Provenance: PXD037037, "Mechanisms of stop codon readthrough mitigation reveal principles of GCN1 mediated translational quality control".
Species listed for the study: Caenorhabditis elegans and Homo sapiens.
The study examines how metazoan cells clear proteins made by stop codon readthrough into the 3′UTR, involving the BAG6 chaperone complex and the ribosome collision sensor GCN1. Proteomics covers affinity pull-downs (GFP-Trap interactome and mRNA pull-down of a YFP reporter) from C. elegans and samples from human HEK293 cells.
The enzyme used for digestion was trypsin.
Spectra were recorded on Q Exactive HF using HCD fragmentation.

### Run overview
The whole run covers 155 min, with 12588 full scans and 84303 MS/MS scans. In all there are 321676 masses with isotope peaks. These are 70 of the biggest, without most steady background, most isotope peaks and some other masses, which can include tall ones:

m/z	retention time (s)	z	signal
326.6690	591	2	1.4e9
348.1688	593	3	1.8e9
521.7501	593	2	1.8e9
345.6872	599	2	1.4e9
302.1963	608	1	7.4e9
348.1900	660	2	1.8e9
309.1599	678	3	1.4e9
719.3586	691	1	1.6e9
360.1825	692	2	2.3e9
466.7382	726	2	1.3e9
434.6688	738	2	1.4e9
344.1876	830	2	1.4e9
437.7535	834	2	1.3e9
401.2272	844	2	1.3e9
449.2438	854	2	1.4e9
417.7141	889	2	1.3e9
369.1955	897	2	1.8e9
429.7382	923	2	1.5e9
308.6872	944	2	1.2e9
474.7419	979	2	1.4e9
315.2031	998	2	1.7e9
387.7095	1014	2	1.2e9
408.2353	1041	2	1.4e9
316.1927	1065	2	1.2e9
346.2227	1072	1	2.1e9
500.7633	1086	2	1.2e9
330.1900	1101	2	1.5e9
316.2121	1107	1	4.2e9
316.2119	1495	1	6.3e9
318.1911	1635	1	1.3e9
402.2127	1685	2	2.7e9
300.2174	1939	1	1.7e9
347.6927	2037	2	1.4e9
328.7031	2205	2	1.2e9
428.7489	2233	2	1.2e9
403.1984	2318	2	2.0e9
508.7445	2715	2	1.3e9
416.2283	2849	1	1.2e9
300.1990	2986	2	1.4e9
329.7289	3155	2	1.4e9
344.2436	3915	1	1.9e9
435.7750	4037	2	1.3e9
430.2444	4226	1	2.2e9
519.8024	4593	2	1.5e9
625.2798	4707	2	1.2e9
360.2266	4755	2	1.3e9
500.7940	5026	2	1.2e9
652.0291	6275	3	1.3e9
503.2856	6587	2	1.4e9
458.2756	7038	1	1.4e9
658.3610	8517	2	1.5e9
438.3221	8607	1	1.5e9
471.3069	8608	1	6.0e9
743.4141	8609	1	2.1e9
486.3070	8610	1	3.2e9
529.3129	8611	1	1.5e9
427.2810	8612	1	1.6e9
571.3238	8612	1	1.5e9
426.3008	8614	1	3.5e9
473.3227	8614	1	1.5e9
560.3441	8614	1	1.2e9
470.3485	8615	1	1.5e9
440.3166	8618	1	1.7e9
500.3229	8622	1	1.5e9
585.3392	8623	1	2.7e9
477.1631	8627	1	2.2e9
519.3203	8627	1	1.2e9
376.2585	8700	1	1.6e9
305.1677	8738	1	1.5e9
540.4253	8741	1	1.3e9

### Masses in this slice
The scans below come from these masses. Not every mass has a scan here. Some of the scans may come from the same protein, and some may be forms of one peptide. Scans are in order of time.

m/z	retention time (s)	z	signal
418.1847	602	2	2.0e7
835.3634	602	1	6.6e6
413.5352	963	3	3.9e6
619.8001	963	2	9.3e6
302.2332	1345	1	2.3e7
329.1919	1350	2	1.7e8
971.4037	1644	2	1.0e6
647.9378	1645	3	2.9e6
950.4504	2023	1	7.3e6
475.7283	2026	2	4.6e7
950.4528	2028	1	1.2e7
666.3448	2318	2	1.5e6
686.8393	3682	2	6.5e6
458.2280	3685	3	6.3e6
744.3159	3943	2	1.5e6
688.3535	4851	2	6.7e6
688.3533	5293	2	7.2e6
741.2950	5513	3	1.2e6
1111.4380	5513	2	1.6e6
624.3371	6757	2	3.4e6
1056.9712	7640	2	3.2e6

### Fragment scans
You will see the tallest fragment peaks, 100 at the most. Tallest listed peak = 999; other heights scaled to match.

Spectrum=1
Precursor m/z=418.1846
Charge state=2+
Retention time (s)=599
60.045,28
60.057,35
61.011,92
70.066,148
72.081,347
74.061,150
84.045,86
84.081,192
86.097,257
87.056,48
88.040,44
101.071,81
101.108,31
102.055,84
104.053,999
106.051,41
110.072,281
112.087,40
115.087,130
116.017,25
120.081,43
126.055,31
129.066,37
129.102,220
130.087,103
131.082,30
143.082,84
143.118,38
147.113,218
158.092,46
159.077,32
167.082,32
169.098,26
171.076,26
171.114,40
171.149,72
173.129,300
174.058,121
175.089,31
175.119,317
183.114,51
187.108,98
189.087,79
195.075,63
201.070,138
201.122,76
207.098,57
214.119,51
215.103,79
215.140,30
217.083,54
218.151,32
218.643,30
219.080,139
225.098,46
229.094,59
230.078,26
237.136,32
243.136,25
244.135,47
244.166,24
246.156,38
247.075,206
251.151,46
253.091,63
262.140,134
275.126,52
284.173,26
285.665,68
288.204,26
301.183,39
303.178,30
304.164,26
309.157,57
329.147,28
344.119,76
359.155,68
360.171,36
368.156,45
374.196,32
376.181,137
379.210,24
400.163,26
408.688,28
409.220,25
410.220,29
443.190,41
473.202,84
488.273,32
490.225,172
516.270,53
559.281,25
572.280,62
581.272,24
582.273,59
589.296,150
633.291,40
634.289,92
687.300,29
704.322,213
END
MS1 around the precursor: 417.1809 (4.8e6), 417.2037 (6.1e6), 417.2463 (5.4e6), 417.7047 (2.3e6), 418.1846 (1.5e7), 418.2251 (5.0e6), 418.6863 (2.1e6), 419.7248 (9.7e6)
Matched peaks:
- 147.113: y1
- 262.140: y2
- 376.181: y3
- 490.225: y4
- 589.296: y5
- 704.322: y6
- 247.075: b2
- 129.102: y1-18
- 130.087: y1-17
- 359.155: y3-17
- 473.202: y4-17
- 687.300: y6-17
- 219.080: a2
- 329.147: int DVN
- 344.119: int NND
- 443.190: int DVNN
- 72.081: Imm-V
- 84.081: Imm-K-17
- 87.056: Imm-N
- 88.040: Imm-D
- 101.108: Imm-K
- 104.053: Imm-M
Hits:
1. MDVNNDK 0.99
Source protein: Neuronal calcium sensor 2 (ncs-2, P36609)

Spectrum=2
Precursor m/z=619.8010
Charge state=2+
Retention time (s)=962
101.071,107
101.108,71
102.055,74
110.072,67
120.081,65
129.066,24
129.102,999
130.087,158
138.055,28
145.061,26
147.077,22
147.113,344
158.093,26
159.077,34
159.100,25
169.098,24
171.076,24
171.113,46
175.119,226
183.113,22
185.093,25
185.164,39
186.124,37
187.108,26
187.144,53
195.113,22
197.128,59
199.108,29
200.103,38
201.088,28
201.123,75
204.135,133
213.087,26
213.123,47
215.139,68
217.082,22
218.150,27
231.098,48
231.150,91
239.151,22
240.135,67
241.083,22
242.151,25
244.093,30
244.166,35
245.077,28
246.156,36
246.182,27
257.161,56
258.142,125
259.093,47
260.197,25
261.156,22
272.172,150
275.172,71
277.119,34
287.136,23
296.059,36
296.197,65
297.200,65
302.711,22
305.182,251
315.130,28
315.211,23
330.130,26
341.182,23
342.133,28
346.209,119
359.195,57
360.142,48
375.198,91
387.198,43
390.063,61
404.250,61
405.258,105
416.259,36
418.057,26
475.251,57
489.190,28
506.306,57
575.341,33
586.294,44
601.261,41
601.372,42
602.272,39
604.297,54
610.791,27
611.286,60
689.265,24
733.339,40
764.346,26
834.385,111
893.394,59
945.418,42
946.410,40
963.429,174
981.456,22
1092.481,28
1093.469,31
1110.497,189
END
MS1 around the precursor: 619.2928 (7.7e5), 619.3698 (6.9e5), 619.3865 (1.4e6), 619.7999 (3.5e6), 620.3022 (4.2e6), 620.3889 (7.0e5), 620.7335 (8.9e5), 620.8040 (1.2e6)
Matched peaks:
- 147.113: y1
- 275.172: y2
- 346.209: y3
- 475.251: y4
- 604.297: y5
- 733.339: y6
- 834.385: y7
- 963.429: y8
- 1110.497: y9
- 764.346: b6
- 893.394: b7
- 1092.481: b9
- 129.102: y1-18
- 130.087: y1-17
- 257.161: y2-18
- 258.142: y2-17
- 945.418: y8-18
- 1093.469: y9-17
- 946.410: b8-18
- 101.108: a1
- 610.791: p-18^2
- 611.286: p-17^2
- 330.130: int EEA
- 342.133: int ETE-18
- 360.142: int ETE
- 101.071: Imm-Q
- 102.055: Imm-E
- 120.081: Imm-F
Hits:
1. KFETEEEAQK 0.99
Source protein: ribonuclease H (rnh-1.0, Q21024)

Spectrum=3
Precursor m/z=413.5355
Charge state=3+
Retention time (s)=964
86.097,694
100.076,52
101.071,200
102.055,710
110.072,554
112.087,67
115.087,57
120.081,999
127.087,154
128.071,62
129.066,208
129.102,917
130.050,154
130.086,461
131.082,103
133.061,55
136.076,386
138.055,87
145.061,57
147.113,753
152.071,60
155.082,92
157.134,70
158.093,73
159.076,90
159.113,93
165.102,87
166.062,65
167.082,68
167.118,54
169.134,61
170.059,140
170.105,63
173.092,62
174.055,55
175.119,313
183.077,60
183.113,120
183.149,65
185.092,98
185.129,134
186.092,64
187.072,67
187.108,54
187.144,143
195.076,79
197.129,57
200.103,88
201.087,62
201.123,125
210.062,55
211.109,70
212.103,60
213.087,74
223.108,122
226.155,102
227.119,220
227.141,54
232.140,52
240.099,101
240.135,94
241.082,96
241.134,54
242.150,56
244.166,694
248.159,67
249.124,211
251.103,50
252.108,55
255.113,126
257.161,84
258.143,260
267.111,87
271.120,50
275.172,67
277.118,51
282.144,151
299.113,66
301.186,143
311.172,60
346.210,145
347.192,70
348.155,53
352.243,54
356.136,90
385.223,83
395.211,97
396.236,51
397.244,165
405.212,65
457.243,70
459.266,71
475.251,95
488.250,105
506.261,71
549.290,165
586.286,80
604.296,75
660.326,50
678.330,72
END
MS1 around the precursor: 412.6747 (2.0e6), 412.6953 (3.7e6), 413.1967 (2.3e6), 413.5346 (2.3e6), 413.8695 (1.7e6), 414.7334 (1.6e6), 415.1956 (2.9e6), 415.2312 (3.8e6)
Same neutral mass as scan 2, at another charge and at about the same time. Recurring here: scan 2's y1, y2, y3, y4 and y5.
Matched peaks:
- 147.113: y1
- 275.172: y2
- 346.210: y3
- 475.251: y4
- 604.296: y5
- 405.212: b3
- 506.261: b4
- 129.102: y1-18
- 130.086: y1-17
- 257.161: y2-18
- 258.143: y2-17
- 457.243: y4-18
- 586.286: y5-18
- 488.250: b4-18
- 101.071: Imm-Q
- 102.055: Imm-E
- 120.081: Imm-F
Hits:
1. KFETEEEAQK 0.99
Source protein: ribonuclease H (rnh-1.0, Q21024)

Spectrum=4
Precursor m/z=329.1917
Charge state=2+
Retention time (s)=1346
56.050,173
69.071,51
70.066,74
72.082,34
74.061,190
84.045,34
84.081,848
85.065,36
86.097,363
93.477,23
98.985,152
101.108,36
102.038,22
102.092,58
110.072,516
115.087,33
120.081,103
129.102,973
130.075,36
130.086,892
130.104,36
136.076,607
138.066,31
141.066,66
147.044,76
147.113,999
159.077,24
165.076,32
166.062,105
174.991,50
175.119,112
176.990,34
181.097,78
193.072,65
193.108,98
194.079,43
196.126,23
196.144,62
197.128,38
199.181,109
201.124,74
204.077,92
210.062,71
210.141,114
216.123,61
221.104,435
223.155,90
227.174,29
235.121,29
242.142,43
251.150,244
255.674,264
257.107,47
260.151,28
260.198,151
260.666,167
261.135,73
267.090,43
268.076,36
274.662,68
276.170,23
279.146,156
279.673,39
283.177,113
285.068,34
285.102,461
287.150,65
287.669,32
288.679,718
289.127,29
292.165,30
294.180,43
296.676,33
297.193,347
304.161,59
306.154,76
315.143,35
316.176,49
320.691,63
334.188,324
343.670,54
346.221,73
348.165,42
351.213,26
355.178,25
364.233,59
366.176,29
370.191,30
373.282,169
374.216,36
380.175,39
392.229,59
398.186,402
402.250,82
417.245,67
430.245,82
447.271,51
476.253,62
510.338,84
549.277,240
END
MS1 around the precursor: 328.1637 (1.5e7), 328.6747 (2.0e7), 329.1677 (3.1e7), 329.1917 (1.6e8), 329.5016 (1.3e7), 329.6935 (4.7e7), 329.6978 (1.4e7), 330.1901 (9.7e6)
Matched peaks: no ion series assigned
Hits: no reliable match

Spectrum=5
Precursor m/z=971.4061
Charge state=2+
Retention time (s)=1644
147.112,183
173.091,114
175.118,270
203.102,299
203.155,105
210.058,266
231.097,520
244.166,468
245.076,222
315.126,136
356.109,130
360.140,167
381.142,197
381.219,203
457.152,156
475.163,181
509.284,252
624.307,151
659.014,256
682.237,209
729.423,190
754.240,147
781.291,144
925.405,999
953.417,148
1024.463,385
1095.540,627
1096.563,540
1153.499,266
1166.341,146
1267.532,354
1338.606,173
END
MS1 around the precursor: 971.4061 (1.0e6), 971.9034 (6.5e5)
Matched peaks:
- 147.112: y1
- 244.166: y2
- 381.219: y3
- 509.284: y4
- 624.307: y5
- 925.405: y8
- 1024.463: y9
- 1153.499: y10
- 1267.532: y11
- 1338.606: y12
- 231.097: b2
- 360.140: b3
- 475.163: b4
- 457.152: b4-18
- 203.102: a2
- 245.076: int ED
- 315.126: int EAN
Hits:
1. TEEDEANEVGEDDQHPK 0.99
Source protein: Protein CASP (C33D9.6, Q18377)

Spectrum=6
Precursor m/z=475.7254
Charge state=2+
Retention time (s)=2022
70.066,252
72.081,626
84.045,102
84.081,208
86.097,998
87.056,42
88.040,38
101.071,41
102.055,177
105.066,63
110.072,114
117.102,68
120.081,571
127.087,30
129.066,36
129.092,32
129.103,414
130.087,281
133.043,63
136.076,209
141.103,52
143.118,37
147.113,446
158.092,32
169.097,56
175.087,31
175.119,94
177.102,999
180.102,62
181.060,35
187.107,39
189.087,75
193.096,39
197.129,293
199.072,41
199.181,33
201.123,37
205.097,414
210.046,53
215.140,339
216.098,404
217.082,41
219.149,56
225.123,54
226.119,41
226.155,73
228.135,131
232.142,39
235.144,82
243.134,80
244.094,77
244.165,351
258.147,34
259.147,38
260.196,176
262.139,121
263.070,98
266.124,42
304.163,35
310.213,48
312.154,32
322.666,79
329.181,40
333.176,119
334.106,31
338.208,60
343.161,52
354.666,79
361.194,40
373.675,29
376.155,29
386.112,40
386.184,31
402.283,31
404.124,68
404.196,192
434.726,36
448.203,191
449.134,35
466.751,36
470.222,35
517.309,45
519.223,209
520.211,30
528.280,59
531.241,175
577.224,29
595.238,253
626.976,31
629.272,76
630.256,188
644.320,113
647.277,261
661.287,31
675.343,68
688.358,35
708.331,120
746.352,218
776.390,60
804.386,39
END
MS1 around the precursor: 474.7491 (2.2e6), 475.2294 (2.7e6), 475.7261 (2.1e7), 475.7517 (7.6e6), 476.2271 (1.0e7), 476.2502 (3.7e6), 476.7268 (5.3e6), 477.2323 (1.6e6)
Matched peaks:
- 147.113: y1
- 244.165: y2
- 404.196: y3
- 519.223: y4
- 647.277: y5
- 746.352: y6
- 373.675: y6^2
- 205.097: b2
- 304.163: b3
- 129.103: y1-18
- 130.087: y1-17
- 226.155: y2-18
- 386.184: y3-18
- 629.272: y5-18
- 630.256: y5-17
- 177.102: a2
- 343.161: int VQD
- 404.124: int QDC(+57.02)
- 70.066: Imm-P
- 72.081: Imm-V
- 84.045: Imm-Q-17
- 84.081: Imm-K-17
- 88.040: Imm-D
- 101.071: Imm-Q
- 120.081: Imm-F
- 133.043: Imm-C(cam)
Hits:
1. GFVQDC(+57.02)PK 0.99
Source protein: Neuronal calcium sensor 2 (ncs-2, P36609)

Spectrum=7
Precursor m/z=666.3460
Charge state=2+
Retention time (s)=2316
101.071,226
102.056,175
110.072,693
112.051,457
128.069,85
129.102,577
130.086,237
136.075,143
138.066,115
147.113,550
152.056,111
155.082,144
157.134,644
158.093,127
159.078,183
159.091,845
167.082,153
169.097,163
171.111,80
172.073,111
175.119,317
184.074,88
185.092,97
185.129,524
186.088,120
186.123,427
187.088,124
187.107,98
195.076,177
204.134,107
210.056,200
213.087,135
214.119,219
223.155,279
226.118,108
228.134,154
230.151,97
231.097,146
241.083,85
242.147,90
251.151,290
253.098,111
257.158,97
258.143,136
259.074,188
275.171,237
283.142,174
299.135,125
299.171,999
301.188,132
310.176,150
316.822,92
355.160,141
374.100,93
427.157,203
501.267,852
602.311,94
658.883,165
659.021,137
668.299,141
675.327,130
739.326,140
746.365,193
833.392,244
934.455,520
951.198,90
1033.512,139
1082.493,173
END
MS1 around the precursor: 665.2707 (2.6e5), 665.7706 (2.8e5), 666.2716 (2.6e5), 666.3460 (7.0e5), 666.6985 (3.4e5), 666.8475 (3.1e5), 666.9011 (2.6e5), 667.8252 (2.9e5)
Matched peaks:
- 147.113: y1
- 275.171: y2
- 501.267: y4
- 602.311: y5
- 746.365: y7
- 833.392: y8
- 934.455: y9
- 1033.512: y10
- 185.129: b2
- 299.171: b3
- 129.102: y1-18
- 130.086: y1-17
- 257.158: y2-18
- 258.143: y2-17
- 157.134: a2
- 355.160: int PEQ
- 101.071: Imm-Q
- 102.056: Imm-E
Hits:
1. AINVTSSGTPEQK 0.99
Source protein: Neuronal calcium sensor 2 (ncs-2, P36609)

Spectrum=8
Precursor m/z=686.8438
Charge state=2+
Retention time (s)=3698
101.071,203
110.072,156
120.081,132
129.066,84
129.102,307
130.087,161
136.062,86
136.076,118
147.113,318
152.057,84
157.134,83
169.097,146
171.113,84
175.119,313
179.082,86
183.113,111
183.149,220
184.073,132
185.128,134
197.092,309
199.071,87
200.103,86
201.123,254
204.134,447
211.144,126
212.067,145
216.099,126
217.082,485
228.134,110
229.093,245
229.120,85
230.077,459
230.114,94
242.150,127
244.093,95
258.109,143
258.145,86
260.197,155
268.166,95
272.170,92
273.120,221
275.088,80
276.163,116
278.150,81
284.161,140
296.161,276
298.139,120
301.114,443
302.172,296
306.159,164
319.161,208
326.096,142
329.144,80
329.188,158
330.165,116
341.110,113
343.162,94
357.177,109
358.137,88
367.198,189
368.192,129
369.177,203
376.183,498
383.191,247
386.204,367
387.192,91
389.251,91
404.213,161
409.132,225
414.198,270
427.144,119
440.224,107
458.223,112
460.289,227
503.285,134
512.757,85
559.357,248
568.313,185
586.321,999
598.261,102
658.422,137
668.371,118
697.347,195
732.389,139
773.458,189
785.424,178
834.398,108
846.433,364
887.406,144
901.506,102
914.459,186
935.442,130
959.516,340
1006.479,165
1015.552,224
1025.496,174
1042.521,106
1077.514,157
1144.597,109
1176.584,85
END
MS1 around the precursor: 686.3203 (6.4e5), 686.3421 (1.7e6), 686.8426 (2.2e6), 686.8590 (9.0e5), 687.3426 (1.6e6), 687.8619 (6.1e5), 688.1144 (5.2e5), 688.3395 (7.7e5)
Matched peaks:
- 175.119: y1
- 276.163: y2
- 389.251: y3
- 460.289: y4
- 559.357: y5
- 658.422: y6
- 773.458: y7
- 901.506: y8
- 1015.552: y9
- 1144.597: y10
- 229.093: b2
- 358.137: b3
- 212.067: b2-17
- 341.110: b3-17
- 101.071: Imm-Q
Hits:
1. NNENQDVVALTR 0.90
Source protein: Protein CASP (C33D9.6, Q18377)

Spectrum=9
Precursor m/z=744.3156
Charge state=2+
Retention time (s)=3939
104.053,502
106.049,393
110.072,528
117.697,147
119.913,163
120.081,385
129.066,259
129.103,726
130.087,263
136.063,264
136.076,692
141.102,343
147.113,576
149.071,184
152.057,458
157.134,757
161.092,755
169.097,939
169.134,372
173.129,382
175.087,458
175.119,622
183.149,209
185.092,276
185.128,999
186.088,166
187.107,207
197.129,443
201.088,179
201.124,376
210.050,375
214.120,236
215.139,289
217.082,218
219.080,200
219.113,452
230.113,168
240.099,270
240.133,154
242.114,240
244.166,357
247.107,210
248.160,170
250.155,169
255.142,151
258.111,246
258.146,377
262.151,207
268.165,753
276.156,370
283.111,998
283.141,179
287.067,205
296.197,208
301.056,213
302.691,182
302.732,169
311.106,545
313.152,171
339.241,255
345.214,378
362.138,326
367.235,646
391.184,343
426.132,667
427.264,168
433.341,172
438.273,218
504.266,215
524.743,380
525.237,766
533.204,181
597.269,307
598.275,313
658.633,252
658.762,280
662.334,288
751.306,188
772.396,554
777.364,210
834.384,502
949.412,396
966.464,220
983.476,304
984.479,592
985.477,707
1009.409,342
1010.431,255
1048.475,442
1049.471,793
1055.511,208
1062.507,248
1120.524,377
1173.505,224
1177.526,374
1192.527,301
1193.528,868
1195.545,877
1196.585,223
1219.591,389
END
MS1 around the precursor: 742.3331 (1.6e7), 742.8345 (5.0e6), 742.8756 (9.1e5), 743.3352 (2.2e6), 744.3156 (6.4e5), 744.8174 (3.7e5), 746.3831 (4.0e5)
Matched peaks:
- 147.113: y1
- 276.156: y2
- 391.184: y3
- 504.266: y4
- 662.334: y6
- 777.364: y7
- 834.384: y8
- 949.412: y9
- 1062.507: y10
- 1177.526: y11
- 311.106: b2
- 426.132: b3
- 129.103: y1-18
- 130.087: y1-17
- 258.146: y2-18
- 247.107: b2-64
- 283.111: a2
- 104.053: Imm-M
- 136.076: Imm-Y
Hits:
1. M(+15.99)YDIDGN(+0.98)GTIDEK 0.99
Source protein: Neuronal calcium sensor 2 (ncs-2, P36609)

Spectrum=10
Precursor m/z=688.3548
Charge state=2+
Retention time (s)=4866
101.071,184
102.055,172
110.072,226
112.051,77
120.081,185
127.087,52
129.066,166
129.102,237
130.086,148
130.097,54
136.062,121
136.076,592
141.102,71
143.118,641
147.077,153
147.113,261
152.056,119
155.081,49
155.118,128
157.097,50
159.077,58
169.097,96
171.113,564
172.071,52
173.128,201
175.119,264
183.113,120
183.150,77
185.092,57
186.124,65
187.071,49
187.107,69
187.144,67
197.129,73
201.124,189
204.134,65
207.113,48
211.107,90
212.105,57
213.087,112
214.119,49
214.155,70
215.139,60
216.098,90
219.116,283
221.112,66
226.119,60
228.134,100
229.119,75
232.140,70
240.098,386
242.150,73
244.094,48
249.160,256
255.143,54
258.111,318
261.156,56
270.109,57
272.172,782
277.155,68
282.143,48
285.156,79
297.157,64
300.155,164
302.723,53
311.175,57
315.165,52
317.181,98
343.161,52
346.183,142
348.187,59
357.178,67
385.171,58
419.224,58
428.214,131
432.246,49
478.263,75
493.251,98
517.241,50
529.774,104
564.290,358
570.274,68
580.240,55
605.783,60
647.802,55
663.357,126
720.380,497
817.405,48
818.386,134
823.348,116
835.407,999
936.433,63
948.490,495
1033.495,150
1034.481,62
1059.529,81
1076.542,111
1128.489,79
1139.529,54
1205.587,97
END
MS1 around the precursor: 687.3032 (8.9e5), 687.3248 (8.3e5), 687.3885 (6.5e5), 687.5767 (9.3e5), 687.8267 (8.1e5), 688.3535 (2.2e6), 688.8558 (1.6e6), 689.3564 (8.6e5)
Matched peaks:
- 175.119: y1
- 232.140: y2
- 346.183: y3
- 493.251: y4
- 564.290: y5
- 663.357: y6
- 720.380: y7
- 835.407: y8
- 948.490: y9
- 1076.542: y10
- 1205.587: y11
- 171.113: b2
- 300.155: b3
- 428.214: b4
- 818.386: y8-17
- 1059.529: y10-17
- 282.143: b3-18
- 143.118: a2
- 228.134: int GVA
- 343.161: int N(+0.98)GVA
- 357.178: int VEQ
- 101.071: Imm-Q
- 102.055: Imm-E
- 120.081: Imm-F
Hits:
1. AVEQLN(+0.98)GVAFNGR 0.99
Source protein: RRM domain-containing protein (CELE_R06C1.4, O62337)

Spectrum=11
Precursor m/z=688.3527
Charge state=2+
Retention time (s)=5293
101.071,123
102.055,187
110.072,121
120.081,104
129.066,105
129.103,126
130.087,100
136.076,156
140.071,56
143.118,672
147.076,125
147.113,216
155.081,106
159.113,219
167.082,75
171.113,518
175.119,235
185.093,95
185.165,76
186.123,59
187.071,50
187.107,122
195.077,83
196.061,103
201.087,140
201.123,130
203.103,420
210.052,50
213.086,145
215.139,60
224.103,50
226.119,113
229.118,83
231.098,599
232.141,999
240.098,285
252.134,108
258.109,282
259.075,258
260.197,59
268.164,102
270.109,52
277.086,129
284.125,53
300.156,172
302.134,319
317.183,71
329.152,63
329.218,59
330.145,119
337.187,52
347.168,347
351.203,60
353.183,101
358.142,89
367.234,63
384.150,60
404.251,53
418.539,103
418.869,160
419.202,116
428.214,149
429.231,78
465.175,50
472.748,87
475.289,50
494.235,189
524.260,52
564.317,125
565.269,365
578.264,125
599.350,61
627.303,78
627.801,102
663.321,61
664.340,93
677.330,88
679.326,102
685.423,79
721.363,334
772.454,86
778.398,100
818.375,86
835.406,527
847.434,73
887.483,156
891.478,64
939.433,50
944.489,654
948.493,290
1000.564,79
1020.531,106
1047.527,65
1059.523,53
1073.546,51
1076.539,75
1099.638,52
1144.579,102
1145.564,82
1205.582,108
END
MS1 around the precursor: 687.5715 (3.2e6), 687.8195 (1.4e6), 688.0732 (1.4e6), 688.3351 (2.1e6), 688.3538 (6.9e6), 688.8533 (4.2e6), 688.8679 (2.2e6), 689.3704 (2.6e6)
The same precursor as scan 10, but 7 min later. A modification may sit on another residue here, which would move the fragments between the two sites. Shared peaks include that scan's b3, b4, y1, y2, y8, y9, y10 and y11.
Matched peaks:
- 175.119: y1
- 232.141: y2
- 347.168: y3
- 494.235: y4
- 565.269: y5
- 664.340: y6
- 721.363: y7
- 835.406: y8
- 948.493: y9
- 1076.539: y10
- 1205.582: y11
- 171.113: b2
- 300.156: b3
- 428.214: b4
- 330.145: y3-17
- 818.375: y8-17
- 1059.523: y10-17
- 143.118: a2
- 101.071: Imm-Q
- 102.055: Imm-E
- 120.081: Imm-F
Hits:
1. AVEQLNGVAFN(+0.98)GR 0.99
Source protein: RRM domain-containing protein (CELE_R06C1.4, O62337)

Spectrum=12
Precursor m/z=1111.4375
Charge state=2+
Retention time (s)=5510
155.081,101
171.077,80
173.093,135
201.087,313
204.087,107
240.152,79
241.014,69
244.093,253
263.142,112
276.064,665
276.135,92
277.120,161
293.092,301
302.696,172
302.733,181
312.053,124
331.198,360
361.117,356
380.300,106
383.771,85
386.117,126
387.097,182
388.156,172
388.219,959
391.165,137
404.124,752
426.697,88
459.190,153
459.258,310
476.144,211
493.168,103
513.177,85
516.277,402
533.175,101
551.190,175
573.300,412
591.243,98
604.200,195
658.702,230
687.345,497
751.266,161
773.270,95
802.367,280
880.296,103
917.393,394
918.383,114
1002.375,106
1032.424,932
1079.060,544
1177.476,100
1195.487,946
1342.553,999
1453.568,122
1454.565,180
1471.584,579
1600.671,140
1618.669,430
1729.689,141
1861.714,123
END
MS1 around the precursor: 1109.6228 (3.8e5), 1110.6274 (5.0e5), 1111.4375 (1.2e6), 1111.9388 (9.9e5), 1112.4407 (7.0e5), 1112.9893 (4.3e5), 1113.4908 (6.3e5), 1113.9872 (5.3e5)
Matched peaks:
- 331.198: y3
- 388.219: y4
- 459.258: y5
- 516.277: y6
- 573.300: y7
- 687.345: y8
- 802.367: y9
- 917.393: y10
- 1032.424: y11
- 1195.487: y12
- 1342.553: y13
- 1471.584: y14
- 1618.669: y15
- 201.087: b2
- 361.117: b3
- 476.144: b4
- 604.200: b5
- 751.266: b6
- 1177.476: y12-18
- 1454.565: y14-17
- 1600.671: y15-18
- 1729.689: y16-17
- 173.093: a2
- 155.081: int GP
- 244.093: int DQ
- 276.064: int C(+57.02)D
- 276.135: int QF
- 277.120: int FE
- 404.124: int C(+57.02)DQ
- 551.190: int C(+57.02)DQF
Hits:
1. AEC(+57.02)DQFEFYDDDNGGAGPSK 0.99
Source protein: Fibrinogen C-terminal domain-containing protein (C49C8.5, Q18705)

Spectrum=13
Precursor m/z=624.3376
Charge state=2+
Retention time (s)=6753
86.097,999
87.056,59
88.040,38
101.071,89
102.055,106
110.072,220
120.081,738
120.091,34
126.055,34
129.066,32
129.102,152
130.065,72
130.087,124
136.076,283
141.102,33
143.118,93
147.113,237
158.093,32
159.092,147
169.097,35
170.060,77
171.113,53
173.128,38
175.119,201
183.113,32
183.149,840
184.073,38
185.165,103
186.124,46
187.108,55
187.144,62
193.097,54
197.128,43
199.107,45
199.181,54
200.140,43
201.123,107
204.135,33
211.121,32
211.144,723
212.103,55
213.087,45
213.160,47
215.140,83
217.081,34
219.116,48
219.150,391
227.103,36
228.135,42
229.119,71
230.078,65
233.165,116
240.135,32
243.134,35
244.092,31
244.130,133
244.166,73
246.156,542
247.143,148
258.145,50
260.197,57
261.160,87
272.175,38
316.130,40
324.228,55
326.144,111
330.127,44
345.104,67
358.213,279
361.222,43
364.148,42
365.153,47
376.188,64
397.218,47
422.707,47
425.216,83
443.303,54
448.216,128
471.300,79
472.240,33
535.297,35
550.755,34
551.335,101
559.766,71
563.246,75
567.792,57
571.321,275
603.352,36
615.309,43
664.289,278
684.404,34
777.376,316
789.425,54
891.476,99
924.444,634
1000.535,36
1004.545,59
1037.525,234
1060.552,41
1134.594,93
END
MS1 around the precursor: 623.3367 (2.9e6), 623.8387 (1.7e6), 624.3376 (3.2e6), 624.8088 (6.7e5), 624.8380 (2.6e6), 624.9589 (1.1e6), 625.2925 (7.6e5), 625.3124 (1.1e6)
Matched peaks:
- 175.119: y1
- 246.156: y2
- 448.216: y4
- 563.246: y5
- 664.289: y6
- 777.376: y7
- 924.444: y8
- 1037.525: y9
- 1134.594: y10
- 567.792: y10^2
- 211.144: b2
- 324.228: b3
- 471.300: b4
- 158.093: y1-17
- 183.149: a2
- 443.303: a4
- 187.144: int IT-28
- 197.128: int IT-18
- 215.140: int IT
- 217.081: int TD
- 233.165: int IF-28
- 261.160: int IF
- 358.213: int PIF
- 86.097: Imm-L/I
- 88.040: Imm-D
- 120.081: Imm-F
Hits:
1. IPIFITDSDAR 0.99
Source protein: Gamma tubulin complex component protein N-terminal domain-containing protein (gip-1, Q8ITY3)
Another precursor seems to contribute: NDDLWLESVR (2+, m/z 623.81): b2 230.078, b3 345.104, y3 361.222, y5 603.352, y6 789.425

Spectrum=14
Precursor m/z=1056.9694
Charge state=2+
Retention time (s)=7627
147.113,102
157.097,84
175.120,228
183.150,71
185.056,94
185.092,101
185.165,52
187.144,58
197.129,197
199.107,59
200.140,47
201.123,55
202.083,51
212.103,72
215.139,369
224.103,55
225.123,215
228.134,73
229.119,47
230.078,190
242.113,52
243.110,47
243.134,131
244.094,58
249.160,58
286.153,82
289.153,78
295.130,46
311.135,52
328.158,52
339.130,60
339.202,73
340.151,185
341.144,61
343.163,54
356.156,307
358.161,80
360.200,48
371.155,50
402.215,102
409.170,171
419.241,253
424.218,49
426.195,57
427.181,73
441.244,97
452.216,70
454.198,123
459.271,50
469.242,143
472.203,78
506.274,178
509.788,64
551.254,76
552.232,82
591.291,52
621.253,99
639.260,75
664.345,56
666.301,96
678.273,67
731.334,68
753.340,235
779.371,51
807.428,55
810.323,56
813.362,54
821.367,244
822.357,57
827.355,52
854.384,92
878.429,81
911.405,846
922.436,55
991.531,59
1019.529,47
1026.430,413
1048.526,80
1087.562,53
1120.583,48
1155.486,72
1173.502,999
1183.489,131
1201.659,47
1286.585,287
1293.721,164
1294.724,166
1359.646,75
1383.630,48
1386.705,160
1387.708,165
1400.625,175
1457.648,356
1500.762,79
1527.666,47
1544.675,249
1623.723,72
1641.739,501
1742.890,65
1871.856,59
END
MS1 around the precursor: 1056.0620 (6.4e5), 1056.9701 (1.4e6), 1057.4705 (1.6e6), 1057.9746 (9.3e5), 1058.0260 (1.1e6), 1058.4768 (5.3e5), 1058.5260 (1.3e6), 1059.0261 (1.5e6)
Matched peaks:
- 175.120: y1
- 419.241: y3
- 506.274: y4
- 666.301: y5
- 753.340: y6
- 854.384: y7
- 911.405: y8
- 1026.430: y9
- 1173.502: y10
- 1286.585: y11
- 1400.625: y12
- 1457.648: y13
- 1544.675: y14
- 1641.739: y15
- 821.367: y15^2
- 243.134: b2
- 358.161: b3
- 472.203: b4
- 827.355: b8
- 402.215: y3-17
- 1155.486: y10-18
- 1527.666: y14-17
- 1623.723: y15-18
- 225.123: b2-18
- 340.151: b3-18
- 454.198: b4-18
- 552.232: b5-17
- 639.260: b6-17
- 810.323: b8-17
- 922.436: b9-18
- 215.139: a2
- 157.097: int PS-28
- 185.092: int PS
- 200.140: int NI-28
- 201.123: int ID-28
- 202.083: int DN-28
- 212.103: int NP
- 224.103: int PSG-18
- 228.134: int NI
- 229.119: int ID
- 230.078: int DN
- 242.113: int PSG
- 343.163: int IDN
- 356.156: int NPSG
- 469.242: int PSGNI
Hits:
1. EIDNPSGNIFDGTSC(+57.02)SPFR 0.99
Source protein: Fibrinogen C-terminal domain-containing protein (C49C8.5, Q18705)

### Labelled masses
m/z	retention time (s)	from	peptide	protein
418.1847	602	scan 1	MDVNNDK	ncs-2
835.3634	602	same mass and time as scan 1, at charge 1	MDVNNDK	ncs-2
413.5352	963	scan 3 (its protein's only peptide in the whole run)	KFETEEEAQK	rnh-1.0 (rests on one peptide)
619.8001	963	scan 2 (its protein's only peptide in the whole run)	KFETEEEAQK	rnh-1.0 (rests on one peptide)
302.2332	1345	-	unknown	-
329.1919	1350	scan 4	unknown	-
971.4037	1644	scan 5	TEEDEANEVGEDDQHPK	C33D9.6
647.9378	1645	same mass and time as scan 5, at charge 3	TEEDEANEVGEDDQHPK	C33D9.6
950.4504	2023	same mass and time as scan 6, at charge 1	GFVQDC(+57.02)PK	ncs-2
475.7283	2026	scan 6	GFVQDC(+57.02)PK	ncs-2
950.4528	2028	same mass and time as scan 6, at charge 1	GFVQDC(+57.02)PK	ncs-2
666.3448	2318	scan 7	AINVTSSGTPEQK	ncs-2
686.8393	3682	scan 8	NNENQDVVALTR	C33D9.6
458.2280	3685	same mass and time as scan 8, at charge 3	NNENQDVVALTR	C33D9.6
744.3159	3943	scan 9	M(+15.99)YDIDGN(+0.98)GTIDEK	ncs-2
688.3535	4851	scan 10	AVEQLN(+0.98)GVAFNGR	RRM domain-containing protein (O62337)
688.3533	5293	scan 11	AVEQLNGVAFN(+0.98)GR	RRM domain-containing protein (O62337)
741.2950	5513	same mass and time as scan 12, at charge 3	AEC(+57.02)DQFEFYDDDNGGAGPSK	C49C8.5
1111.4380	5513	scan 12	AEC(+57.02)DQFEFYDDDNGGAGPSK	C49C8.5
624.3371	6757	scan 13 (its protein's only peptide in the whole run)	IPIFITDSDAR	gip-1 (rests on one peptide)
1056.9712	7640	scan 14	EIDNPSGNIFDGTSC(+57.02)SPFR	C49C8.5

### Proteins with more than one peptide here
- Scans 1, 6, 7 and 9: 4 peptides of Neuronal calcium sensor 2 (ncs-2, P36609). These scans cover residues 35-42, 90-102, 109-121 and 157-163 of its 190 residues.
- Scans 5 and 8: 2 peptides of Protein CASP (C33D9.6, Q18377). These scans cover residues 27-43 and 231-242 of its 485 residues.
- Scans 12 and 14: 2 peptides of Fibrinogen C-terminal domain-containing protein (C49C8.5, Q18705). These scans cover residues 32-50 and 349-368 of its 451 residues.